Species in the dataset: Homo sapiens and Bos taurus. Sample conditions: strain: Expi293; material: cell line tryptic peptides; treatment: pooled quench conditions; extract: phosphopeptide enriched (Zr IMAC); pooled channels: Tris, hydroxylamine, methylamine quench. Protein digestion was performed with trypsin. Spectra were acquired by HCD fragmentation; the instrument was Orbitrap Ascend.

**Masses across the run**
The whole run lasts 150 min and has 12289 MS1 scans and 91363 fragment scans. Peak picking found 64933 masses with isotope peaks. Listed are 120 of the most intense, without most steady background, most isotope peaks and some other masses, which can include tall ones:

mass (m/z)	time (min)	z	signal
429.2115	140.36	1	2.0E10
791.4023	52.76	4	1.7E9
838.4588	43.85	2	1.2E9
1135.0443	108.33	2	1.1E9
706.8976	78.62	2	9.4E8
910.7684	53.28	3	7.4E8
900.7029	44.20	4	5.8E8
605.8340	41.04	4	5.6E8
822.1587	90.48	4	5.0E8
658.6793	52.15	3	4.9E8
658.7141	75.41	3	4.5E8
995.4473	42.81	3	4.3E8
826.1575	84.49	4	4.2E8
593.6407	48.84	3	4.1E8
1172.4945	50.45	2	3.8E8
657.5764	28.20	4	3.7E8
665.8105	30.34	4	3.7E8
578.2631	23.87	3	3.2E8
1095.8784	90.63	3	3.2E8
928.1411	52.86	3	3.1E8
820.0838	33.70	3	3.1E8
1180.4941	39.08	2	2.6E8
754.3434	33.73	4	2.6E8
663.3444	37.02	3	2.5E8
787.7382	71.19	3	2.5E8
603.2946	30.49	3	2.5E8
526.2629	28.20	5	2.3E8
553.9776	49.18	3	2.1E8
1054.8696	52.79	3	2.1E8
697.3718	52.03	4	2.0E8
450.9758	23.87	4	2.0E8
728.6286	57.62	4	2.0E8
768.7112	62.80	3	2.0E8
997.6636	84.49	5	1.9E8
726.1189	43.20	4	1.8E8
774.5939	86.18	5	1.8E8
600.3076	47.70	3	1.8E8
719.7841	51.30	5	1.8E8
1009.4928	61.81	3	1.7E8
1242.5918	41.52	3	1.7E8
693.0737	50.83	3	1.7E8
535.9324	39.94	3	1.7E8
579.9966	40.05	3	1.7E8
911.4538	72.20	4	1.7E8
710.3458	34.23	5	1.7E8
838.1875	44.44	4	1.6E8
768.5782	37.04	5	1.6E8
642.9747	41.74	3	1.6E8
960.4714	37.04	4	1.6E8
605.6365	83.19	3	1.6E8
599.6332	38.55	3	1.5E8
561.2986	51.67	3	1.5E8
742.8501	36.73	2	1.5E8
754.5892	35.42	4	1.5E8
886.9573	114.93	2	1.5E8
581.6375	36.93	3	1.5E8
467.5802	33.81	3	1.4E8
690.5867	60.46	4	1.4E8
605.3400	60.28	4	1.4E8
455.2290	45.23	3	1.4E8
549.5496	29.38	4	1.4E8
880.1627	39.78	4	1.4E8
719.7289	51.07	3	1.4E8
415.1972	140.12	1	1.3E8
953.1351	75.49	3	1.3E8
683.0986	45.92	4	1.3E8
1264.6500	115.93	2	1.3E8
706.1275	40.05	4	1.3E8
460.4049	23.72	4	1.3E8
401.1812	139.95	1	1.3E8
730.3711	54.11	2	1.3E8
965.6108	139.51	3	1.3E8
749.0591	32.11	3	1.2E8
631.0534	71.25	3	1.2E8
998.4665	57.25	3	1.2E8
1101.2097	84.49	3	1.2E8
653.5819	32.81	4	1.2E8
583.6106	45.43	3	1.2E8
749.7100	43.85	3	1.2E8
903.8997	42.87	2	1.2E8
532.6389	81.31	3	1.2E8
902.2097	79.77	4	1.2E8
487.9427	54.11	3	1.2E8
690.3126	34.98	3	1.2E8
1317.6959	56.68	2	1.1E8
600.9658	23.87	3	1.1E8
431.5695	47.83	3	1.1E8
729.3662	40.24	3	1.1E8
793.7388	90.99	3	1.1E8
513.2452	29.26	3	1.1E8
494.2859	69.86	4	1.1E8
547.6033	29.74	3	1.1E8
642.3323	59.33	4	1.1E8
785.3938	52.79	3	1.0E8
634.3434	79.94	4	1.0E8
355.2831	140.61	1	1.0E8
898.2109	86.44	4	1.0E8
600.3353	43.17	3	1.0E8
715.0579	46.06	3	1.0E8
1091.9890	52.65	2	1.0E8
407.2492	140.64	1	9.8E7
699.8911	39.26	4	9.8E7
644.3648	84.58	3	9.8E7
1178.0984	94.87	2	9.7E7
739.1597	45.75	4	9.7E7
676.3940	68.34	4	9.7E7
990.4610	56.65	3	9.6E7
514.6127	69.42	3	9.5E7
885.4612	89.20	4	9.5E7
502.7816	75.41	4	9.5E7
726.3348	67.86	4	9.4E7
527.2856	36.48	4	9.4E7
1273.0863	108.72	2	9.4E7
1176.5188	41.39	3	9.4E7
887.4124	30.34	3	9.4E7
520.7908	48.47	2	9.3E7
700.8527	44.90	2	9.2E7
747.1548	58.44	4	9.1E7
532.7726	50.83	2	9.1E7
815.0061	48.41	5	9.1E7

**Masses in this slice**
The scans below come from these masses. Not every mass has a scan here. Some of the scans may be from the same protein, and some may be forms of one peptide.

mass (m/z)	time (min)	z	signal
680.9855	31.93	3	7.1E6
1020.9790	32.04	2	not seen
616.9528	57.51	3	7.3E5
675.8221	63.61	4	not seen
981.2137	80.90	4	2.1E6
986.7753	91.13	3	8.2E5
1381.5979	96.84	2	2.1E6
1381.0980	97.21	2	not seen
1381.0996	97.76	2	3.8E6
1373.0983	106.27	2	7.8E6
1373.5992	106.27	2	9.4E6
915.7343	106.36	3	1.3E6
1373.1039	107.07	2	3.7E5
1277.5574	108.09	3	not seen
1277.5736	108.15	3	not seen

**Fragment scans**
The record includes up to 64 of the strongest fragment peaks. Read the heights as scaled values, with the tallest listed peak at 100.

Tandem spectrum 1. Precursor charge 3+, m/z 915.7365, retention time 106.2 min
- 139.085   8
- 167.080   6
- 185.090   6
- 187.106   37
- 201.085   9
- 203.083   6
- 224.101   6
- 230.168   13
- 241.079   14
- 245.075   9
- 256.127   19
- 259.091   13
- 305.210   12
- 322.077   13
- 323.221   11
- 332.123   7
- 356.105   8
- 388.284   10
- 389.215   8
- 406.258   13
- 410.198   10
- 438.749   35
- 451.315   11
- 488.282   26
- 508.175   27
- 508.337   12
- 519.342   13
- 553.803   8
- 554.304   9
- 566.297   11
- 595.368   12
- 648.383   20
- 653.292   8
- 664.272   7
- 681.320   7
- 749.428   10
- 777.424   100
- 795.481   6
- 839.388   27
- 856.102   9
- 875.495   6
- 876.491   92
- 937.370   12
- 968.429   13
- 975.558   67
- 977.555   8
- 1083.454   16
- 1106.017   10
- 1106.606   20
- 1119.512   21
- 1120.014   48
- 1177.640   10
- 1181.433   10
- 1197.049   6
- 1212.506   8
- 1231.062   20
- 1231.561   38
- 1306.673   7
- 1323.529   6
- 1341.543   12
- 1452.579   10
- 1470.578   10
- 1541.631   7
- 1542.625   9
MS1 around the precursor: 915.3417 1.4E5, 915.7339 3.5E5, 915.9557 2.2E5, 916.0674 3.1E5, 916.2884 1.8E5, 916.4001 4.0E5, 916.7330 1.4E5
Matched peaks: 187.106 y2, 508.175 y5, 664.272 y6, 937.370 y9, 1181.433 y11, 406.258 b1, 519.342 b2, 648.383 b3, 777.424 b4, 876.491 b5, 975.558 b6, 1106.606 b7, 1177.640 b8, 1306.673 b9, 1119.512 b17^2, 256.127 y3-H3PO4, 410.198 y5-H3PO4, 566.297 y6-H3PO4, 681.320 y7-H3PO4, 839.388 y9-H3PO4, 968.429 y10-H3PO4, 1083.454 y11-H3PO4, 1212.506 y12-H3PO4, 1341.543 y13-H3PO4, 1470.578 y14-H3PO4, 1541.631 y15-H3PO4, 1231.062 b20-H3PO4^2, 749.428 a4, 201.085 AE internal, 203.083 MA internal, 241.079 EE-H2O internal, 245.075 ED internal, 259.091 EE internal, 322.077 PGS[+79.9663] internal, 332.123 MAE internal, 305.210 whole tag, 1120.014 b17^2 M+1, 1231.561 b20-H3PO4^2 M+1, 1542.625 y15-H3PO4 M+1
First choice: [+304.2071]-TLEEVVMAEEEDEGTDRPGS[+79.9663]PA (0.99)
Protein: SAC3 domain-containing protein 1 (SAC3D1, A6NKF1)

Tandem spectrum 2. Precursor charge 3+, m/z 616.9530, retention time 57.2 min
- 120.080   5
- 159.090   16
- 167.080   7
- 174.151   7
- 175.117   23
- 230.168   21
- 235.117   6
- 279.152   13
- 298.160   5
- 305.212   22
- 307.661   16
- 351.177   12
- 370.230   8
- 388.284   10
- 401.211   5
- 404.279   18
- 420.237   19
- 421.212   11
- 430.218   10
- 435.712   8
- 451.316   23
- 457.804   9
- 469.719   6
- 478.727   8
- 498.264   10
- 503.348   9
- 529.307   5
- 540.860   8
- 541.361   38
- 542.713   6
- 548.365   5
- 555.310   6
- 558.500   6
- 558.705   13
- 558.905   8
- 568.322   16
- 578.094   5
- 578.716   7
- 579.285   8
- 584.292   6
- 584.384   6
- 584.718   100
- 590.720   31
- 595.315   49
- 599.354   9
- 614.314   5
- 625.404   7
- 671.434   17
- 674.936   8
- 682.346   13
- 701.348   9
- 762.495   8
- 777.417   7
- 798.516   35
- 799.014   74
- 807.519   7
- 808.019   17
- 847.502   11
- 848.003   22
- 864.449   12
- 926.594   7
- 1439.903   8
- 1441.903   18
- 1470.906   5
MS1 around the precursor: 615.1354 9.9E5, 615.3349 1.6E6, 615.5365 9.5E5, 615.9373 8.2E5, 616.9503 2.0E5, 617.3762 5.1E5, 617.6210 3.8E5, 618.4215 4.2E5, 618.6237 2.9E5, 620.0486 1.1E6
Matched peaks: 175.117 y1, 401.211 y3, 498.264 y4, 595.315 y5, 298.160 y5^2, 682.346 y6, 420.237 b1, 279.152 b2^2, 614.314 b3, 307.661 b3^2, 701.348 b4, 351.177 b4^2, 777.417 y7-H2O, 864.449 y8-H3PO4, 478.727 b6-H3PO4^2, 584.292 precursor-H3PO4^3, 159.090 imm(W), 305.212 whole tag
First choice: [+304.2071]-DHGSWS[+79.9663]LSPPPER (0.95)
Protein: Serine/threonine-protein kinase 11-interacting protein (STK11IP, Q8N1F8)

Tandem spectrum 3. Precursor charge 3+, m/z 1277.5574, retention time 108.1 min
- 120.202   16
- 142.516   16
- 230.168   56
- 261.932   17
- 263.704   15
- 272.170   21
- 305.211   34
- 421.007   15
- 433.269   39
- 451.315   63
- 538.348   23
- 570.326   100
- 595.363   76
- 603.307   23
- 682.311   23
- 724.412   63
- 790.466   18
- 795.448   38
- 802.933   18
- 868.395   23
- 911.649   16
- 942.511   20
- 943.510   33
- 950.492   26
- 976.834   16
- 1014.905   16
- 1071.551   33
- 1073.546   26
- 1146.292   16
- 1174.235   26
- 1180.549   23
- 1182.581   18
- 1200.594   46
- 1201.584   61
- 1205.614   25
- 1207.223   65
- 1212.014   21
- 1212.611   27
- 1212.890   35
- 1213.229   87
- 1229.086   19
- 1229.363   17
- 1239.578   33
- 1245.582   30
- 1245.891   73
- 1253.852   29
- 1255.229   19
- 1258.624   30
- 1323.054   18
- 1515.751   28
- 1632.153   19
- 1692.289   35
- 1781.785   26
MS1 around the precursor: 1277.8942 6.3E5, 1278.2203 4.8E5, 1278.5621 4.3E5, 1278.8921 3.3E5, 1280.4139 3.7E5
Matched peaks: 451.315 y1, 538.348 y2, 595.363 y3, 724.412 y4, 795.448 y5, 942.511 y6, 1071.551 y7, 1200.594 y8, 433.269 b1, 570.326 b2, 950.492 b6, 1182.581 y8-H2O, 1205.614 b9-H3PO4, 603.307 b9-H3PO4^2, 305.211 whole tag
First choice: [+304.2071]-QHPPADS[+79.9663]SVTMEDMNEYSNIEEFAEGSK[+304.2071] (0.60); or [+304.2071]-QHPPADSS[+79.9663]VTMEDMNEYSNIEEFAEGSK[+304.2071] (0.30)
The fragments leave the site open.
Protein: Heterogeneous nuclear ribonucleoprotein D-like (HNRNPDL, O14979)

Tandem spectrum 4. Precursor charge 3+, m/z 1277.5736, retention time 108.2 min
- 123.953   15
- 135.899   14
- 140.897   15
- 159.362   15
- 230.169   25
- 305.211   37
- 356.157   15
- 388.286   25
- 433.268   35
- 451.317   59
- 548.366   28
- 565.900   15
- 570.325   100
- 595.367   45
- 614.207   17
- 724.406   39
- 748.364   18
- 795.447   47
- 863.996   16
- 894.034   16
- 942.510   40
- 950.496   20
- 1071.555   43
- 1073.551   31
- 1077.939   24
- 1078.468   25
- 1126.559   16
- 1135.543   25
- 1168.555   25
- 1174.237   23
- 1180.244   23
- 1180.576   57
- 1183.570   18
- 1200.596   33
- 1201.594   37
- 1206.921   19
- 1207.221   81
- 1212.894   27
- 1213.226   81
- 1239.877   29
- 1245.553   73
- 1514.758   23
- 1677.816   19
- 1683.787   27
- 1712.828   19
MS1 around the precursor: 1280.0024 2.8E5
Matched peaks: 451.317 y1, 595.367 y3, 724.406 y4, 795.447 y5, 942.510 y6, 1071.555 y7, 1200.596 y8, 1514.758 y11, 1677.816 y12, 433.268 b1, 570.325 b2, 950.496 b6, 1183.570 y8-NH3, 305.211 whole tag, 1201.594 y8 M+1
First choice: [+304.2071]-QHPPADS[+79.9663]SVTMEDMNEYSNIEEFAEGSK[+304.2071] (0.50); or [+304.2071]-QHPPADSS[+79.9663]VTMEDMNEYSNIEEFAEGSK[+304.2071] (0.30); or [+304.2071]-QHPPADSSVT[+79.9663]MEDMNEYSNIEEFAEGSK[+304.2071] (0.10)
The fragments leave the site open.
Protein: Heterogeneous nuclear ribonucleoprotein D-like (HNRNPDL, O14979)

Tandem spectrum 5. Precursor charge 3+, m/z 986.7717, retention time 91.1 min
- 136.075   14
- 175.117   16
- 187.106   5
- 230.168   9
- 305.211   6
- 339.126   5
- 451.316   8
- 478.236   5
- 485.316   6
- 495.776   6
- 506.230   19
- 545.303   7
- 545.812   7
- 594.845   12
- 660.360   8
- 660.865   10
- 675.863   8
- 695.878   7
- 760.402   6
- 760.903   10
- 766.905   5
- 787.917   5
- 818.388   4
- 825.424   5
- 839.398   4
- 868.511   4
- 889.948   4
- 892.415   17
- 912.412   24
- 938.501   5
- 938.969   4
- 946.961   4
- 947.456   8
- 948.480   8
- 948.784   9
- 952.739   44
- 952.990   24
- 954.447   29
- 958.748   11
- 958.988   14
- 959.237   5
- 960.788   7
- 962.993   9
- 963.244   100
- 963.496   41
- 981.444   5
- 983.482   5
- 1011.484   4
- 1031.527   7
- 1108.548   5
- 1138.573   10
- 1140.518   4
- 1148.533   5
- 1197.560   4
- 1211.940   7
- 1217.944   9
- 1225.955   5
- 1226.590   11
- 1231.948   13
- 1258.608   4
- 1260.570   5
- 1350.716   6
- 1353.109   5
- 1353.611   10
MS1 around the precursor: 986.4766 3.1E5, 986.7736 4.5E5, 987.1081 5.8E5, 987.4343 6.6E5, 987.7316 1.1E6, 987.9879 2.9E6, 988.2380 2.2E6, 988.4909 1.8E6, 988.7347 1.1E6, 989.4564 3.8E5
Matched peaks: 187.106 y2, 495.776 b6^2, 545.303 b7^2, 594.845 b8^2, 660.360 b9^2, 695.878 b10^2, 760.402 b11^2, 946.961 b14^2, 1011.484 b15^2, 839.398 y9-H3PO4, 305.211 whole tag, 660.865 b9^2 M+1, 760.903 b11^2 M+1, 947.456 b14^2 M+1
First choice: [+304.2071]-GRTLEEVVMAEEEDEGTDRPGS[+79.9663]PA (0.80); or [+304.2071]-GRTLEEVVMAEEEDEGT[+79.9663]DRPGSPA (0.10)
The fragments leave the site open.
Protein: SAC3 domain-containing protein 1 (SAC3D1, A6NKF1)

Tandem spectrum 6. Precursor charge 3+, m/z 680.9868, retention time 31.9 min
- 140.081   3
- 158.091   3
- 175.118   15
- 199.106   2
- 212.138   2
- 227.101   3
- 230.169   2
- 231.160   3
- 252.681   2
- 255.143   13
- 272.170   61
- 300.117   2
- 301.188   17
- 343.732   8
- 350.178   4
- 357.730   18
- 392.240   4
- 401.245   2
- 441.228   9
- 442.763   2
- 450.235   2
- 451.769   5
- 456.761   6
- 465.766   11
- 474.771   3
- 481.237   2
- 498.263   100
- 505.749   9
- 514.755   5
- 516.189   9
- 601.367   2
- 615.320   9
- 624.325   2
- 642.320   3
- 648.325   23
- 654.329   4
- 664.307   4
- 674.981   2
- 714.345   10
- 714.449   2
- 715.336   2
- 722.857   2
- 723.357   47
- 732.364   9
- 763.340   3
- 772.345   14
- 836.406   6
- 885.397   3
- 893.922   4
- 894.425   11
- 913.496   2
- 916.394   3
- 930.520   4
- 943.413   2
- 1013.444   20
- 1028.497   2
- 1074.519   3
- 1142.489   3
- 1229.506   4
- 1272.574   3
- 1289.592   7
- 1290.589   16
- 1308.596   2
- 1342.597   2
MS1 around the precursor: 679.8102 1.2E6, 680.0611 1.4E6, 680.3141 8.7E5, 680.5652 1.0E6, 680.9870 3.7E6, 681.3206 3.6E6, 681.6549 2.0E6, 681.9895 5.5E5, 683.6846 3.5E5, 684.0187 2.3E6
Matched peaks: 175.118 y1, 272.170 y2, 498.263 y4, 714.345 y6, 916.394 y8, 1013.444 y9, 1142.489 y10, 1229.506 y11, 1342.597 y12, 231.160 b1^2, 350.178 b3^2, 450.235 b5^2, 1028.497 b6, 514.755 b6^2, 664.307 b9^2, 772.345 b11^2, 885.397 b13^2, 158.091 y1-NH3, 255.143 y2-NH3, 481.237 y4-NH3, 601.367 b3-H3PO4, 301.188 b3-H3PO4^2, 714.449 b4-H3PO4, 357.730 b4-H3PO4^2, 401.245 b5-H3PO4^2, 441.228 b5-H2O^2, 930.520 b6-H3PO4, 465.766 b6-H3PO4^2, 505.749 b6-H2O^2, 615.320 b9-H3PO4^2, 723.357 b11-H3PO4^2, 763.340 b11-H2O^2, 836.406 b13-H3PO4^2, 648.325 precursor-H3PO4^3, 674.981 precursor-H2O^3, 199.106 EP-CO internal, 227.101 EP internal, 300.117 PSD internal, 516.189 PSDTD internal
First choice: [+304.2071]-RAS[+79.9663]ISEPSDTDPEPR (0.99)
Protein: Serine/threonine-protein kinase 11-interacting protein (STK11IP, Q8N1F8)

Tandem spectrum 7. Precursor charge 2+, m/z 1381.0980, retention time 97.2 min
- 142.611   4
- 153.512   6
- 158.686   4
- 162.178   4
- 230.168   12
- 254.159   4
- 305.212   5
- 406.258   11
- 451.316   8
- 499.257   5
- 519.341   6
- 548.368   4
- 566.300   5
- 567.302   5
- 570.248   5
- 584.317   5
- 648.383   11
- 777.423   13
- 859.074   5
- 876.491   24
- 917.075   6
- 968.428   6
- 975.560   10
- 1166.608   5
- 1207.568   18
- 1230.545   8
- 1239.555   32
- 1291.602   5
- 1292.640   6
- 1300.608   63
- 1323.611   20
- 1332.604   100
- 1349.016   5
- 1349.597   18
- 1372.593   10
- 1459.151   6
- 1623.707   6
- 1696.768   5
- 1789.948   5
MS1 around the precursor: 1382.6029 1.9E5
Compared with scan 1, the neutral mass is about 15.99 Da heavier. Shared peaks include that scan's b1, b2, b3, b4, b5 and b6.
Matched peaks: 406.258 b1, 519.341 b2, 648.383 b3, 777.423 b4, 876.491 b5, 975.560 b6, 566.300 y6-H3PO4, 968.428 y10-H3PO4, 1372.593 precursor-NH3^2, 305.212 whole tag
First choice: [+304.2071]-TLEEVVM[+15.9949]AEEEDEGTDRPGS[+79.9663]PA (0.75); or [+304.2071]-TLEEVVM[+15.9949]AEEEDEGT[+79.9663]DRPGSPA (0.15)
The fragments leave the site open.
Protein: SAC3 domain-containing protein 1 (SAC3D1, A6NKF1)

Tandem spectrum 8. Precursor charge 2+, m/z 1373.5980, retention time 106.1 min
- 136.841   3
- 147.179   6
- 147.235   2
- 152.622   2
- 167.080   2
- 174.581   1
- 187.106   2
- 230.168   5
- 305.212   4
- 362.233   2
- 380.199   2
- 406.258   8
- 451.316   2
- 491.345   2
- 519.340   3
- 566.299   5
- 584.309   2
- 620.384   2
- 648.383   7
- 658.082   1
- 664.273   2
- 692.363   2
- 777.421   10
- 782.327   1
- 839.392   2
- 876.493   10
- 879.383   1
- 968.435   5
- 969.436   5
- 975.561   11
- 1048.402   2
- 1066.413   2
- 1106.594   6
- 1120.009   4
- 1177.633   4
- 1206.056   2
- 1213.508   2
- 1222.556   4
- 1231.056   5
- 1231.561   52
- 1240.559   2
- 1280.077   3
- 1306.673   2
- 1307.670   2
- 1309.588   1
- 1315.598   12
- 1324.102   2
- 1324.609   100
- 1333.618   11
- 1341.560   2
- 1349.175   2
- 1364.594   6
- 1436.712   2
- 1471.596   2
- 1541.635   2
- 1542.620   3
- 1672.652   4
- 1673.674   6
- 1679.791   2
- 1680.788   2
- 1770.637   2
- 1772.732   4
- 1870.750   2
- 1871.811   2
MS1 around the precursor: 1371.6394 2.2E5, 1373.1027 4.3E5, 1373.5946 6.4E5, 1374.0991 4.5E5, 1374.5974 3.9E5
Matched peaks: 187.106 y2, 664.273 y6, 1066.413 y10, 1770.637 y16, 406.258 b1, 519.340 b2, 648.383 b3, 777.421 b4, 876.493 b5, 975.561 b6, 1106.594 b7, 1177.633 b8, 1306.673 b9, 1679.791 b12, 566.299 y6-H3PO4, 839.392 y9-H3PO4, 968.435 y10-H3PO4, 1048.402 y10-H2O, 1341.560 y13-H3PO4, 1541.635 y15-H3PO4, 1672.652 y16-H3PO4, 1231.056 b20-H3PO4^2, 491.345 a2, 620.384 a3, 1324.102 precursor-H3PO4^2, 1364.594 precursor-NH3^2, 305.212 whole tag, 969.436 y10-H3PO4 M+1, 1231.561 b20-H3PO4^2 M+1, 1307.670 b9 M+1, 1324.609 precursor-H3PO4^2 M+1, 1680.788 b12 M+1
First choice: [+304.2071]-TLEEVVMAEEEDEGTDRPGS[+79.9663]PA with an M+1 precursor (0.95); or [+304.2071]-TLEEVVMAEEEDEGT[+79.9663]DRPGSPA with an M+1 precursor (0.05)
The fragments leave the site open.
Protein: SAC3 domain-containing protein 1 (SAC3D1, A6NKF1)

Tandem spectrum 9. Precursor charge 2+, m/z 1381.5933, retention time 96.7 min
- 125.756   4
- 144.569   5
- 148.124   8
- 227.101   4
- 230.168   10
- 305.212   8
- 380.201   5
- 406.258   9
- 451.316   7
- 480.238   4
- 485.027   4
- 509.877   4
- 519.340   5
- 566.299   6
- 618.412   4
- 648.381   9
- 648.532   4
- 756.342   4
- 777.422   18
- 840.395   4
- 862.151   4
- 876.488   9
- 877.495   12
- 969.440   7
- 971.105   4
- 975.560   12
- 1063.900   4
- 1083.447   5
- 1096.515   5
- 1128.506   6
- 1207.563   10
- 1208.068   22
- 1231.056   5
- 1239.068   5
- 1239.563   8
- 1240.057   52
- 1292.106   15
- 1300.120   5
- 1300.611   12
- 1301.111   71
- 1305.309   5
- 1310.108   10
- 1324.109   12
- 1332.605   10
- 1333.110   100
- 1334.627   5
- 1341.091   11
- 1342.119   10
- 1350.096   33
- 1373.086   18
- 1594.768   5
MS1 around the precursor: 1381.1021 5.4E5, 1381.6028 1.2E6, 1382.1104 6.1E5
Matched peaks: 406.258 b1, 519.340 b2, 648.381 b3, 777.422 b4, 876.488 b5, 975.560 b6, 566.299 y6-H3PO4, 305.212 whole tag, 877.495 b5 M+1
First choice: [+304.2071]-TLEEVVM[+15.9949]AEEEDEGTDRPGS[+79.9663]PA with an M+1 precursor (0.85); or something unlisted (0.15)
Protein: SAC3 domain-containing protein 1 (SAC3D1, A6NKF1)

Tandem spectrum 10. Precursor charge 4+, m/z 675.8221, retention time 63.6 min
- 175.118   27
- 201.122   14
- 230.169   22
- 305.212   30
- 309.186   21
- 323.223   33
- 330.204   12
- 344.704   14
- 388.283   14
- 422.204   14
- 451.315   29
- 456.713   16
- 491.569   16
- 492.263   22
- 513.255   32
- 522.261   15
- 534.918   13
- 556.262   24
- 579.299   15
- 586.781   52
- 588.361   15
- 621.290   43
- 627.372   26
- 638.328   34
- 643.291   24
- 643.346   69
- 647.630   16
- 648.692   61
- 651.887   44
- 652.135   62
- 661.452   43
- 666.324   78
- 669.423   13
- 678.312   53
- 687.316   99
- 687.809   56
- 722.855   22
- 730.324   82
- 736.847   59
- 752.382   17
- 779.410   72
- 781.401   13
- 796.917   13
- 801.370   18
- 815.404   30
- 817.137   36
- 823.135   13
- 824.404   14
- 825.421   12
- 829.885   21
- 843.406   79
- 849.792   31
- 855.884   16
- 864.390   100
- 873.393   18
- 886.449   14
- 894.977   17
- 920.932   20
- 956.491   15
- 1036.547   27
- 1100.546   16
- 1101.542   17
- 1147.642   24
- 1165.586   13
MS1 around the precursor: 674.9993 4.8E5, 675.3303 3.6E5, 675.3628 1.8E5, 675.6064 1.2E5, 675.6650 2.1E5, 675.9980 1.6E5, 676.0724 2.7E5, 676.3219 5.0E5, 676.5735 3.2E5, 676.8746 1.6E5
Matched peaks: none
First choice: unknown

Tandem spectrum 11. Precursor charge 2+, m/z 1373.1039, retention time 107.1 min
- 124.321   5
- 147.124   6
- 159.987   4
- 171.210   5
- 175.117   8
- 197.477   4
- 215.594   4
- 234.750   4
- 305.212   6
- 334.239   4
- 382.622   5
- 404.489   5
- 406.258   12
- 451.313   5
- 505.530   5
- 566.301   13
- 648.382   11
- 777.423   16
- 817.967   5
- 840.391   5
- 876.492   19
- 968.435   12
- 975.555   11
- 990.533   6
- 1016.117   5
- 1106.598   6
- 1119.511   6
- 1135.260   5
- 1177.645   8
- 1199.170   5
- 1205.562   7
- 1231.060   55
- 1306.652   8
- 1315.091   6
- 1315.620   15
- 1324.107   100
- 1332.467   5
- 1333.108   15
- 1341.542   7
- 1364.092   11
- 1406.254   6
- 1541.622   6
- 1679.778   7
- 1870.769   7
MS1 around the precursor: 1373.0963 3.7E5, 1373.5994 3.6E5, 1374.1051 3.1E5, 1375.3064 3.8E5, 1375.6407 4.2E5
The same neutral mass as scan 1, in a different charge state. The peaks in common include that scan's b1, b3, b4, b5, b6, b7 and b17^2.
Matched peaks: 406.258 b1, 648.382 b3, 777.423 b4, 876.492 b5, 975.555 b6, 1106.598 b7, 1679.778 b12, 1119.511 b17^2, 566.301 y6-H3PO4, 968.435 y10-H3PO4, 1341.542 y13-H3PO4, 1541.622 y15-H3PO4, 1231.060 b20-H3PO4^2, 1324.107 precursor-H3PO4^2, 1364.092 precursor-H2O^2, 305.212 whole tag
First choice: [+304.2071]-TLEEVVMAEEEDEGTDRPGS[+79.9663]PA (0.99)
Protein: SAC3 domain-containing protein 1 (SAC3D1, A6NKF1)

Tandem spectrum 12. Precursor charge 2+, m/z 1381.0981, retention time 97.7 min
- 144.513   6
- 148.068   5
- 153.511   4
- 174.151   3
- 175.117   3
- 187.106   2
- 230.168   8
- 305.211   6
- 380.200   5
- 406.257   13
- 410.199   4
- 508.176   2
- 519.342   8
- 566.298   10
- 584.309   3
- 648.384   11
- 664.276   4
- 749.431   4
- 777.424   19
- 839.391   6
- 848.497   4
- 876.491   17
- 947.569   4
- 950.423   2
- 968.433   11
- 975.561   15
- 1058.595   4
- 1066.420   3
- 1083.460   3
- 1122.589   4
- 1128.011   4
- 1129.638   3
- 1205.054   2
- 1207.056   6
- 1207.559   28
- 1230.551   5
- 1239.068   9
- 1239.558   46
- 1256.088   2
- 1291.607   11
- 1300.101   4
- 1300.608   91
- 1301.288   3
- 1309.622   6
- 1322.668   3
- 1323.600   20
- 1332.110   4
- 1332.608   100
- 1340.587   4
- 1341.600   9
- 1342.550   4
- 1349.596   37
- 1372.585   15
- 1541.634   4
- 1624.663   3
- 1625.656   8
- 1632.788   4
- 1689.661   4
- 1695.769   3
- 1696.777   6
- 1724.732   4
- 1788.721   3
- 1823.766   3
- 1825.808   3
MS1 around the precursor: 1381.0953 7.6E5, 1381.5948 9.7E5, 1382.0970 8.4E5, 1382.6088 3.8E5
Against scan 11, the neutral mass is about 15.99 Da heavier. The peaks in common include scan 11's b1, b3, b4, b5 and b6. Shifted by that mass: that scan's b7 to 1122.589, b12 to 1695.769.
Matched peaks: 187.106 y2, 508.176 y5, 664.276 y6, 1066.420 y10, 406.257 b1, 519.342 b2, 648.384 b3, 777.424 b4, 876.491 b5, 975.561 b6, 1122.589 b7, 1322.668 b9, 1695.769 b12, 410.199 y5-H3PO4, 566.298 y6-H3PO4, 839.391 y9-H3PO4, 968.433 y10-H3PO4, 1083.460 y11-H3PO4, 1541.634 y15-H3PO4, 1058.595 b7-CH4SO, 1129.638 b8-CH4SO, 1239.068 b20-H3PO4^2, 749.431 a4, 848.497 a5, 947.569 a6, 1332.110 precursor-H3PO4^2, 1372.585 precursor-NH3^2, 305.211 whole tag, 1696.777 b12 M+1
First choice: [+304.2071]-TLEEVVM[+15.9949]AEEEDEGTDRPGS[+79.9663]PA (0.99)
Protein: SAC3 domain-containing protein 1 (SAC3D1, A6NKF1)

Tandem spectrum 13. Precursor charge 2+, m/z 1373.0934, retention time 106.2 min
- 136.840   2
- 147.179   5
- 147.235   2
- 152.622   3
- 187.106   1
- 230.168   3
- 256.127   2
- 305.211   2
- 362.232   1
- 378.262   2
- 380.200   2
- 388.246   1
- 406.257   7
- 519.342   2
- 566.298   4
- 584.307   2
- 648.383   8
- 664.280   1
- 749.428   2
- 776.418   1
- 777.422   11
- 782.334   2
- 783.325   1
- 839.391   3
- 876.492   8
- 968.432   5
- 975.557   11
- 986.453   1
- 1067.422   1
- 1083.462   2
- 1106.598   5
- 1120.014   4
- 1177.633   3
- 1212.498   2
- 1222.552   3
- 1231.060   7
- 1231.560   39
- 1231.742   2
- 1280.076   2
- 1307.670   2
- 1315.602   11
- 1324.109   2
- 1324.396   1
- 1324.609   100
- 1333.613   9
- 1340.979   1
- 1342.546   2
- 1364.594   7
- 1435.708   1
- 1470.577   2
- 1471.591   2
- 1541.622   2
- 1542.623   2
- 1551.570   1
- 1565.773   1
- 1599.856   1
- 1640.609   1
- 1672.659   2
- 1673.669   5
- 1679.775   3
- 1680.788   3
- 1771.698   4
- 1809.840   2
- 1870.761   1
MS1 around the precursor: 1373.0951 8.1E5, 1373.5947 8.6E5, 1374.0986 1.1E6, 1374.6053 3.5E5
The same neutral mass as scan 1, at another charge and at about the same time. The peaks in common include scan 1's b3, b4, b5, b6, b7, b8, y2 and y6.
Matched peaks: 187.106 y2, 664.280 y6, 406.257 b1, 519.342 b2, 648.383 b3, 777.422 b4, 876.492 b5, 975.557 b6, 1106.598 b7, 1177.633 b8, 1435.708 b10, 1679.775 b12, 256.127 y3-H3PO4, 566.298 y6-H3PO4, 839.391 y9-H3PO4, 968.432 y10-H3PO4, 1083.462 y11-H3PO4, 1212.498 y12-H3PO4, 1470.577 y14-H3PO4, 1541.622 y15-H3PO4, 1672.659 y16-H3PO4, 1231.060 b20-H3PO4^2, 378.262 a1, 749.428 a4, 1324.109 precursor-H3PO4^2, 1364.594 precursor-NH3^2, 305.211 whole tag, 1471.591 y14-H3PO4 M+1, 1542.623 y15-H3PO4 M+1, 1680.788 b12 M+1
First choice: [+304.2071]-TLEEVVMAEEEDEGTDRPGS[+79.9663]PA (0.95)
Protein: SAC3 domain-containing protein 1 (SAC3D1, A6NKF1)

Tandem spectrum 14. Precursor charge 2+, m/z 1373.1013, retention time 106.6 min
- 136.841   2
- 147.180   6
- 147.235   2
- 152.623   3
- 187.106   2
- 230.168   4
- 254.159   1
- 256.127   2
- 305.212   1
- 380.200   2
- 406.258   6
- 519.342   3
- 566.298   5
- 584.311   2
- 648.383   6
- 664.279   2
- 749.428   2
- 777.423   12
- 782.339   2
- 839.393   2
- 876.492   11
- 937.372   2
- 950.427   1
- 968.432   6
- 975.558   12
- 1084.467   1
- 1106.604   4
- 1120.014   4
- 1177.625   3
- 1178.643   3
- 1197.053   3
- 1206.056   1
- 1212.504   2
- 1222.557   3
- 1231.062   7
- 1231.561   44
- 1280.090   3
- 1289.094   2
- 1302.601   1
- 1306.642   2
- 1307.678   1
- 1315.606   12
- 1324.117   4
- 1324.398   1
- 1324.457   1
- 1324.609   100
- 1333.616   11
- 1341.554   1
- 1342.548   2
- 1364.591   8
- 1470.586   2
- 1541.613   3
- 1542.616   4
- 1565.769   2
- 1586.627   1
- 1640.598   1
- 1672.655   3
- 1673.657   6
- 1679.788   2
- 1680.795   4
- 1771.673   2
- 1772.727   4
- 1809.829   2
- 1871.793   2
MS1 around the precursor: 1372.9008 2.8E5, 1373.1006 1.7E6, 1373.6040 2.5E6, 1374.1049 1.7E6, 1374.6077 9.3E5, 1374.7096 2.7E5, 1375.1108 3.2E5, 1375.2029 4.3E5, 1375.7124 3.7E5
The same neutral mass as scan 1, at another charge and at about the same time. Recurring here: scan 1's b4, b5, b6, b7, b8, y2, y6 and y9.
Matched peaks: 187.106 y2, 664.279 y6, 937.372 y9, 406.258 b1, 519.342 b2, 648.383 b3, 777.423 b4, 876.492 b5, 975.558 b6, 1106.604 b7, 1177.625 b8, 1679.788 b12, 256.127 y3-H3PO4, 566.298 y6-H3PO4, 839.393 y9-H3PO4, 968.432 y10-H3PO4, 1212.504 y12-H3PO4, 1341.554 y13-H3PO4, 1470.586 y14-H3PO4, 1541.613 y15-H3PO4, 1672.655 y16-H3PO4, 1231.062 b20-H3PO4^2, 749.428 a4, 1324.117 precursor-H3PO4^2, 1364.591 precursor-NH3^2, 305.212 whole tag, 1342.548 y13-H3PO4 M+1, 1542.616 y15-H3PO4 M+1, 1673.657 y16-H3PO4 M+1, 1680.795 b12 M+1
First choice: [+304.2071]-TLEEVVMAEEEDEGTDRPGS[+79.9663]PA (0.95)
Protein: SAC3 domain-containing protein 1 (SAC3D1, A6NKF1)

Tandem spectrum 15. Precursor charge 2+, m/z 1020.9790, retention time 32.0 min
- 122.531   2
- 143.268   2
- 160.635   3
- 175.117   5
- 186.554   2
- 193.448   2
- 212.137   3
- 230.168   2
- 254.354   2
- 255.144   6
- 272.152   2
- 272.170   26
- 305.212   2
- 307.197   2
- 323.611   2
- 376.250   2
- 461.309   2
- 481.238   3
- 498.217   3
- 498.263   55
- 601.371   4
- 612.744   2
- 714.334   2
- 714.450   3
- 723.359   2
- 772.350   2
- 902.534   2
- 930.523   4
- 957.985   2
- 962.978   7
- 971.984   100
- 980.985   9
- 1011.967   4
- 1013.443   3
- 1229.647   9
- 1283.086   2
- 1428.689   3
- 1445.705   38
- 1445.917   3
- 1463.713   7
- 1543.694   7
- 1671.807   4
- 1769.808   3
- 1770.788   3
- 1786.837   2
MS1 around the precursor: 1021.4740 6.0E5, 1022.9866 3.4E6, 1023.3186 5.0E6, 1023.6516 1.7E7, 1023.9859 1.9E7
The same neutral mass as scan 6, in a different charge state and at about the same time. Shared peaks include scan 6's b11^2, y1, y2, y4, y6 and y9.
Matched peaks: 175.117 y1, 272.170 y2, 498.263 y4, 714.334 y6, 1013.443 y9, 461.309 b1, 1428.689 b10, 1543.694 b11, 772.350 b11^2, 1769.808 b13, 255.144 y2-NH3, 481.238 y4-NH3, 498.217 y9-H2O^2, 601.371 b3-H3PO4, 714.450 b4-H3PO4, 930.523 b6-H3PO4, 1229.647 b9-H3PO4, 1445.705 b11-H3PO4, 723.359 b11-H3PO4^2, 1671.807 b13-H3PO4, 971.984 precursor-H3PO4^2, 1011.967 precursor-H2O^2, 305.212 whole tag
First choice: [+304.2071]-RAS[+79.9663]ISEPSDTDPEPR (0.85); or [+304.2071]-RASIS[+79.9663]EPSDTDPEPR (0.15)
The fragments leave the site open.
Protein: Serine/threonine-protein kinase 11-interacting protein (STK11IP, Q8N1F8)

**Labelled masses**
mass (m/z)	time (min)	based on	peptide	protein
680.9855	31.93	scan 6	[+304.2071]-RAS[+79.9663]ISEPSDTDPEPR	STK11IP
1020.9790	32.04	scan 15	[+304.2071]-RAS[+79.9663]ISEPSDTDPEPR (site uncertain)	STK11IP
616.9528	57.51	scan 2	[+304.2071]-DHGSWS[+79.9663]LSPPPER	STK11IP
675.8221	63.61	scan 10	unknown	-
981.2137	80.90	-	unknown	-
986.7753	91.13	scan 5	[+304.2071]-GRTLEEVVMAEEEDEGTDRPGS[+79.9663]PA (site uncertain)	SAC3D1
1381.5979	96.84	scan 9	[+304.2071]-TLEEVVM[+15.9949]AEEEDEGTDRPGS[+79.9663]PA with an M+1 precursor	SAC3D1
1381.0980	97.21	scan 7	[+304.2071]-TLEEVVM[+15.9949]AEEEDEGTDRPGS[+79.9663]PA (site uncertain)	SAC3D1
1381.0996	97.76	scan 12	[+304.2071]-TLEEVVM[+15.9949]AEEEDEGTDRPGS[+79.9663]PA	SAC3D1
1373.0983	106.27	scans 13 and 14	[+304.2071]-TLEEVVMAEEEDEGTDRPGS[+79.9663]PA	SAC3D1
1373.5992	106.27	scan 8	[+304.2071]-TLEEVVMAEEEDEGTDRPGS[+79.9663]PA with an M+1 precursor (site uncertain)	SAC3D1
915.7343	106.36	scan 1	[+304.2071]-TLEEVVMAEEEDEGTDRPGS[+79.9663]PA	SAC3D1
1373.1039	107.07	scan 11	[+304.2071]-TLEEVVMAEEEDEGTDRPGS[+79.9663]PA	SAC3D1
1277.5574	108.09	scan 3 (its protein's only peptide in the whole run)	[+304.2071]-QHPPADS[+79.9663]SVTMEDMNEYSNIEEFAEGSK[+304.2071] (site uncertain)	HNRNPDL (rests on one peptide)
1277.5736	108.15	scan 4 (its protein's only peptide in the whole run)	[+304.2071]-QHPPADS[+79.9663]SVTMEDMNEYSNIEEFAEGSK[+304.2071] (site uncertain)	HNRNPDL (rests on one peptide)

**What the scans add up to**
- Scans 1, 5, 7, 8, 9, 11, 12, 13 and 14: 2 peptides of SAC3 domain-containing protein 1 (SAC3D1, A6NKF1). These scans cover residues 381-404 of its 404 residues.
- Scans 2, 6 and 15: 2 peptides of Serine/threonine-protein kinase 11-interacting protein (STK11IP, Q8N1F8). These scans cover residues 385-399 and 770-782 of its 1088 residues.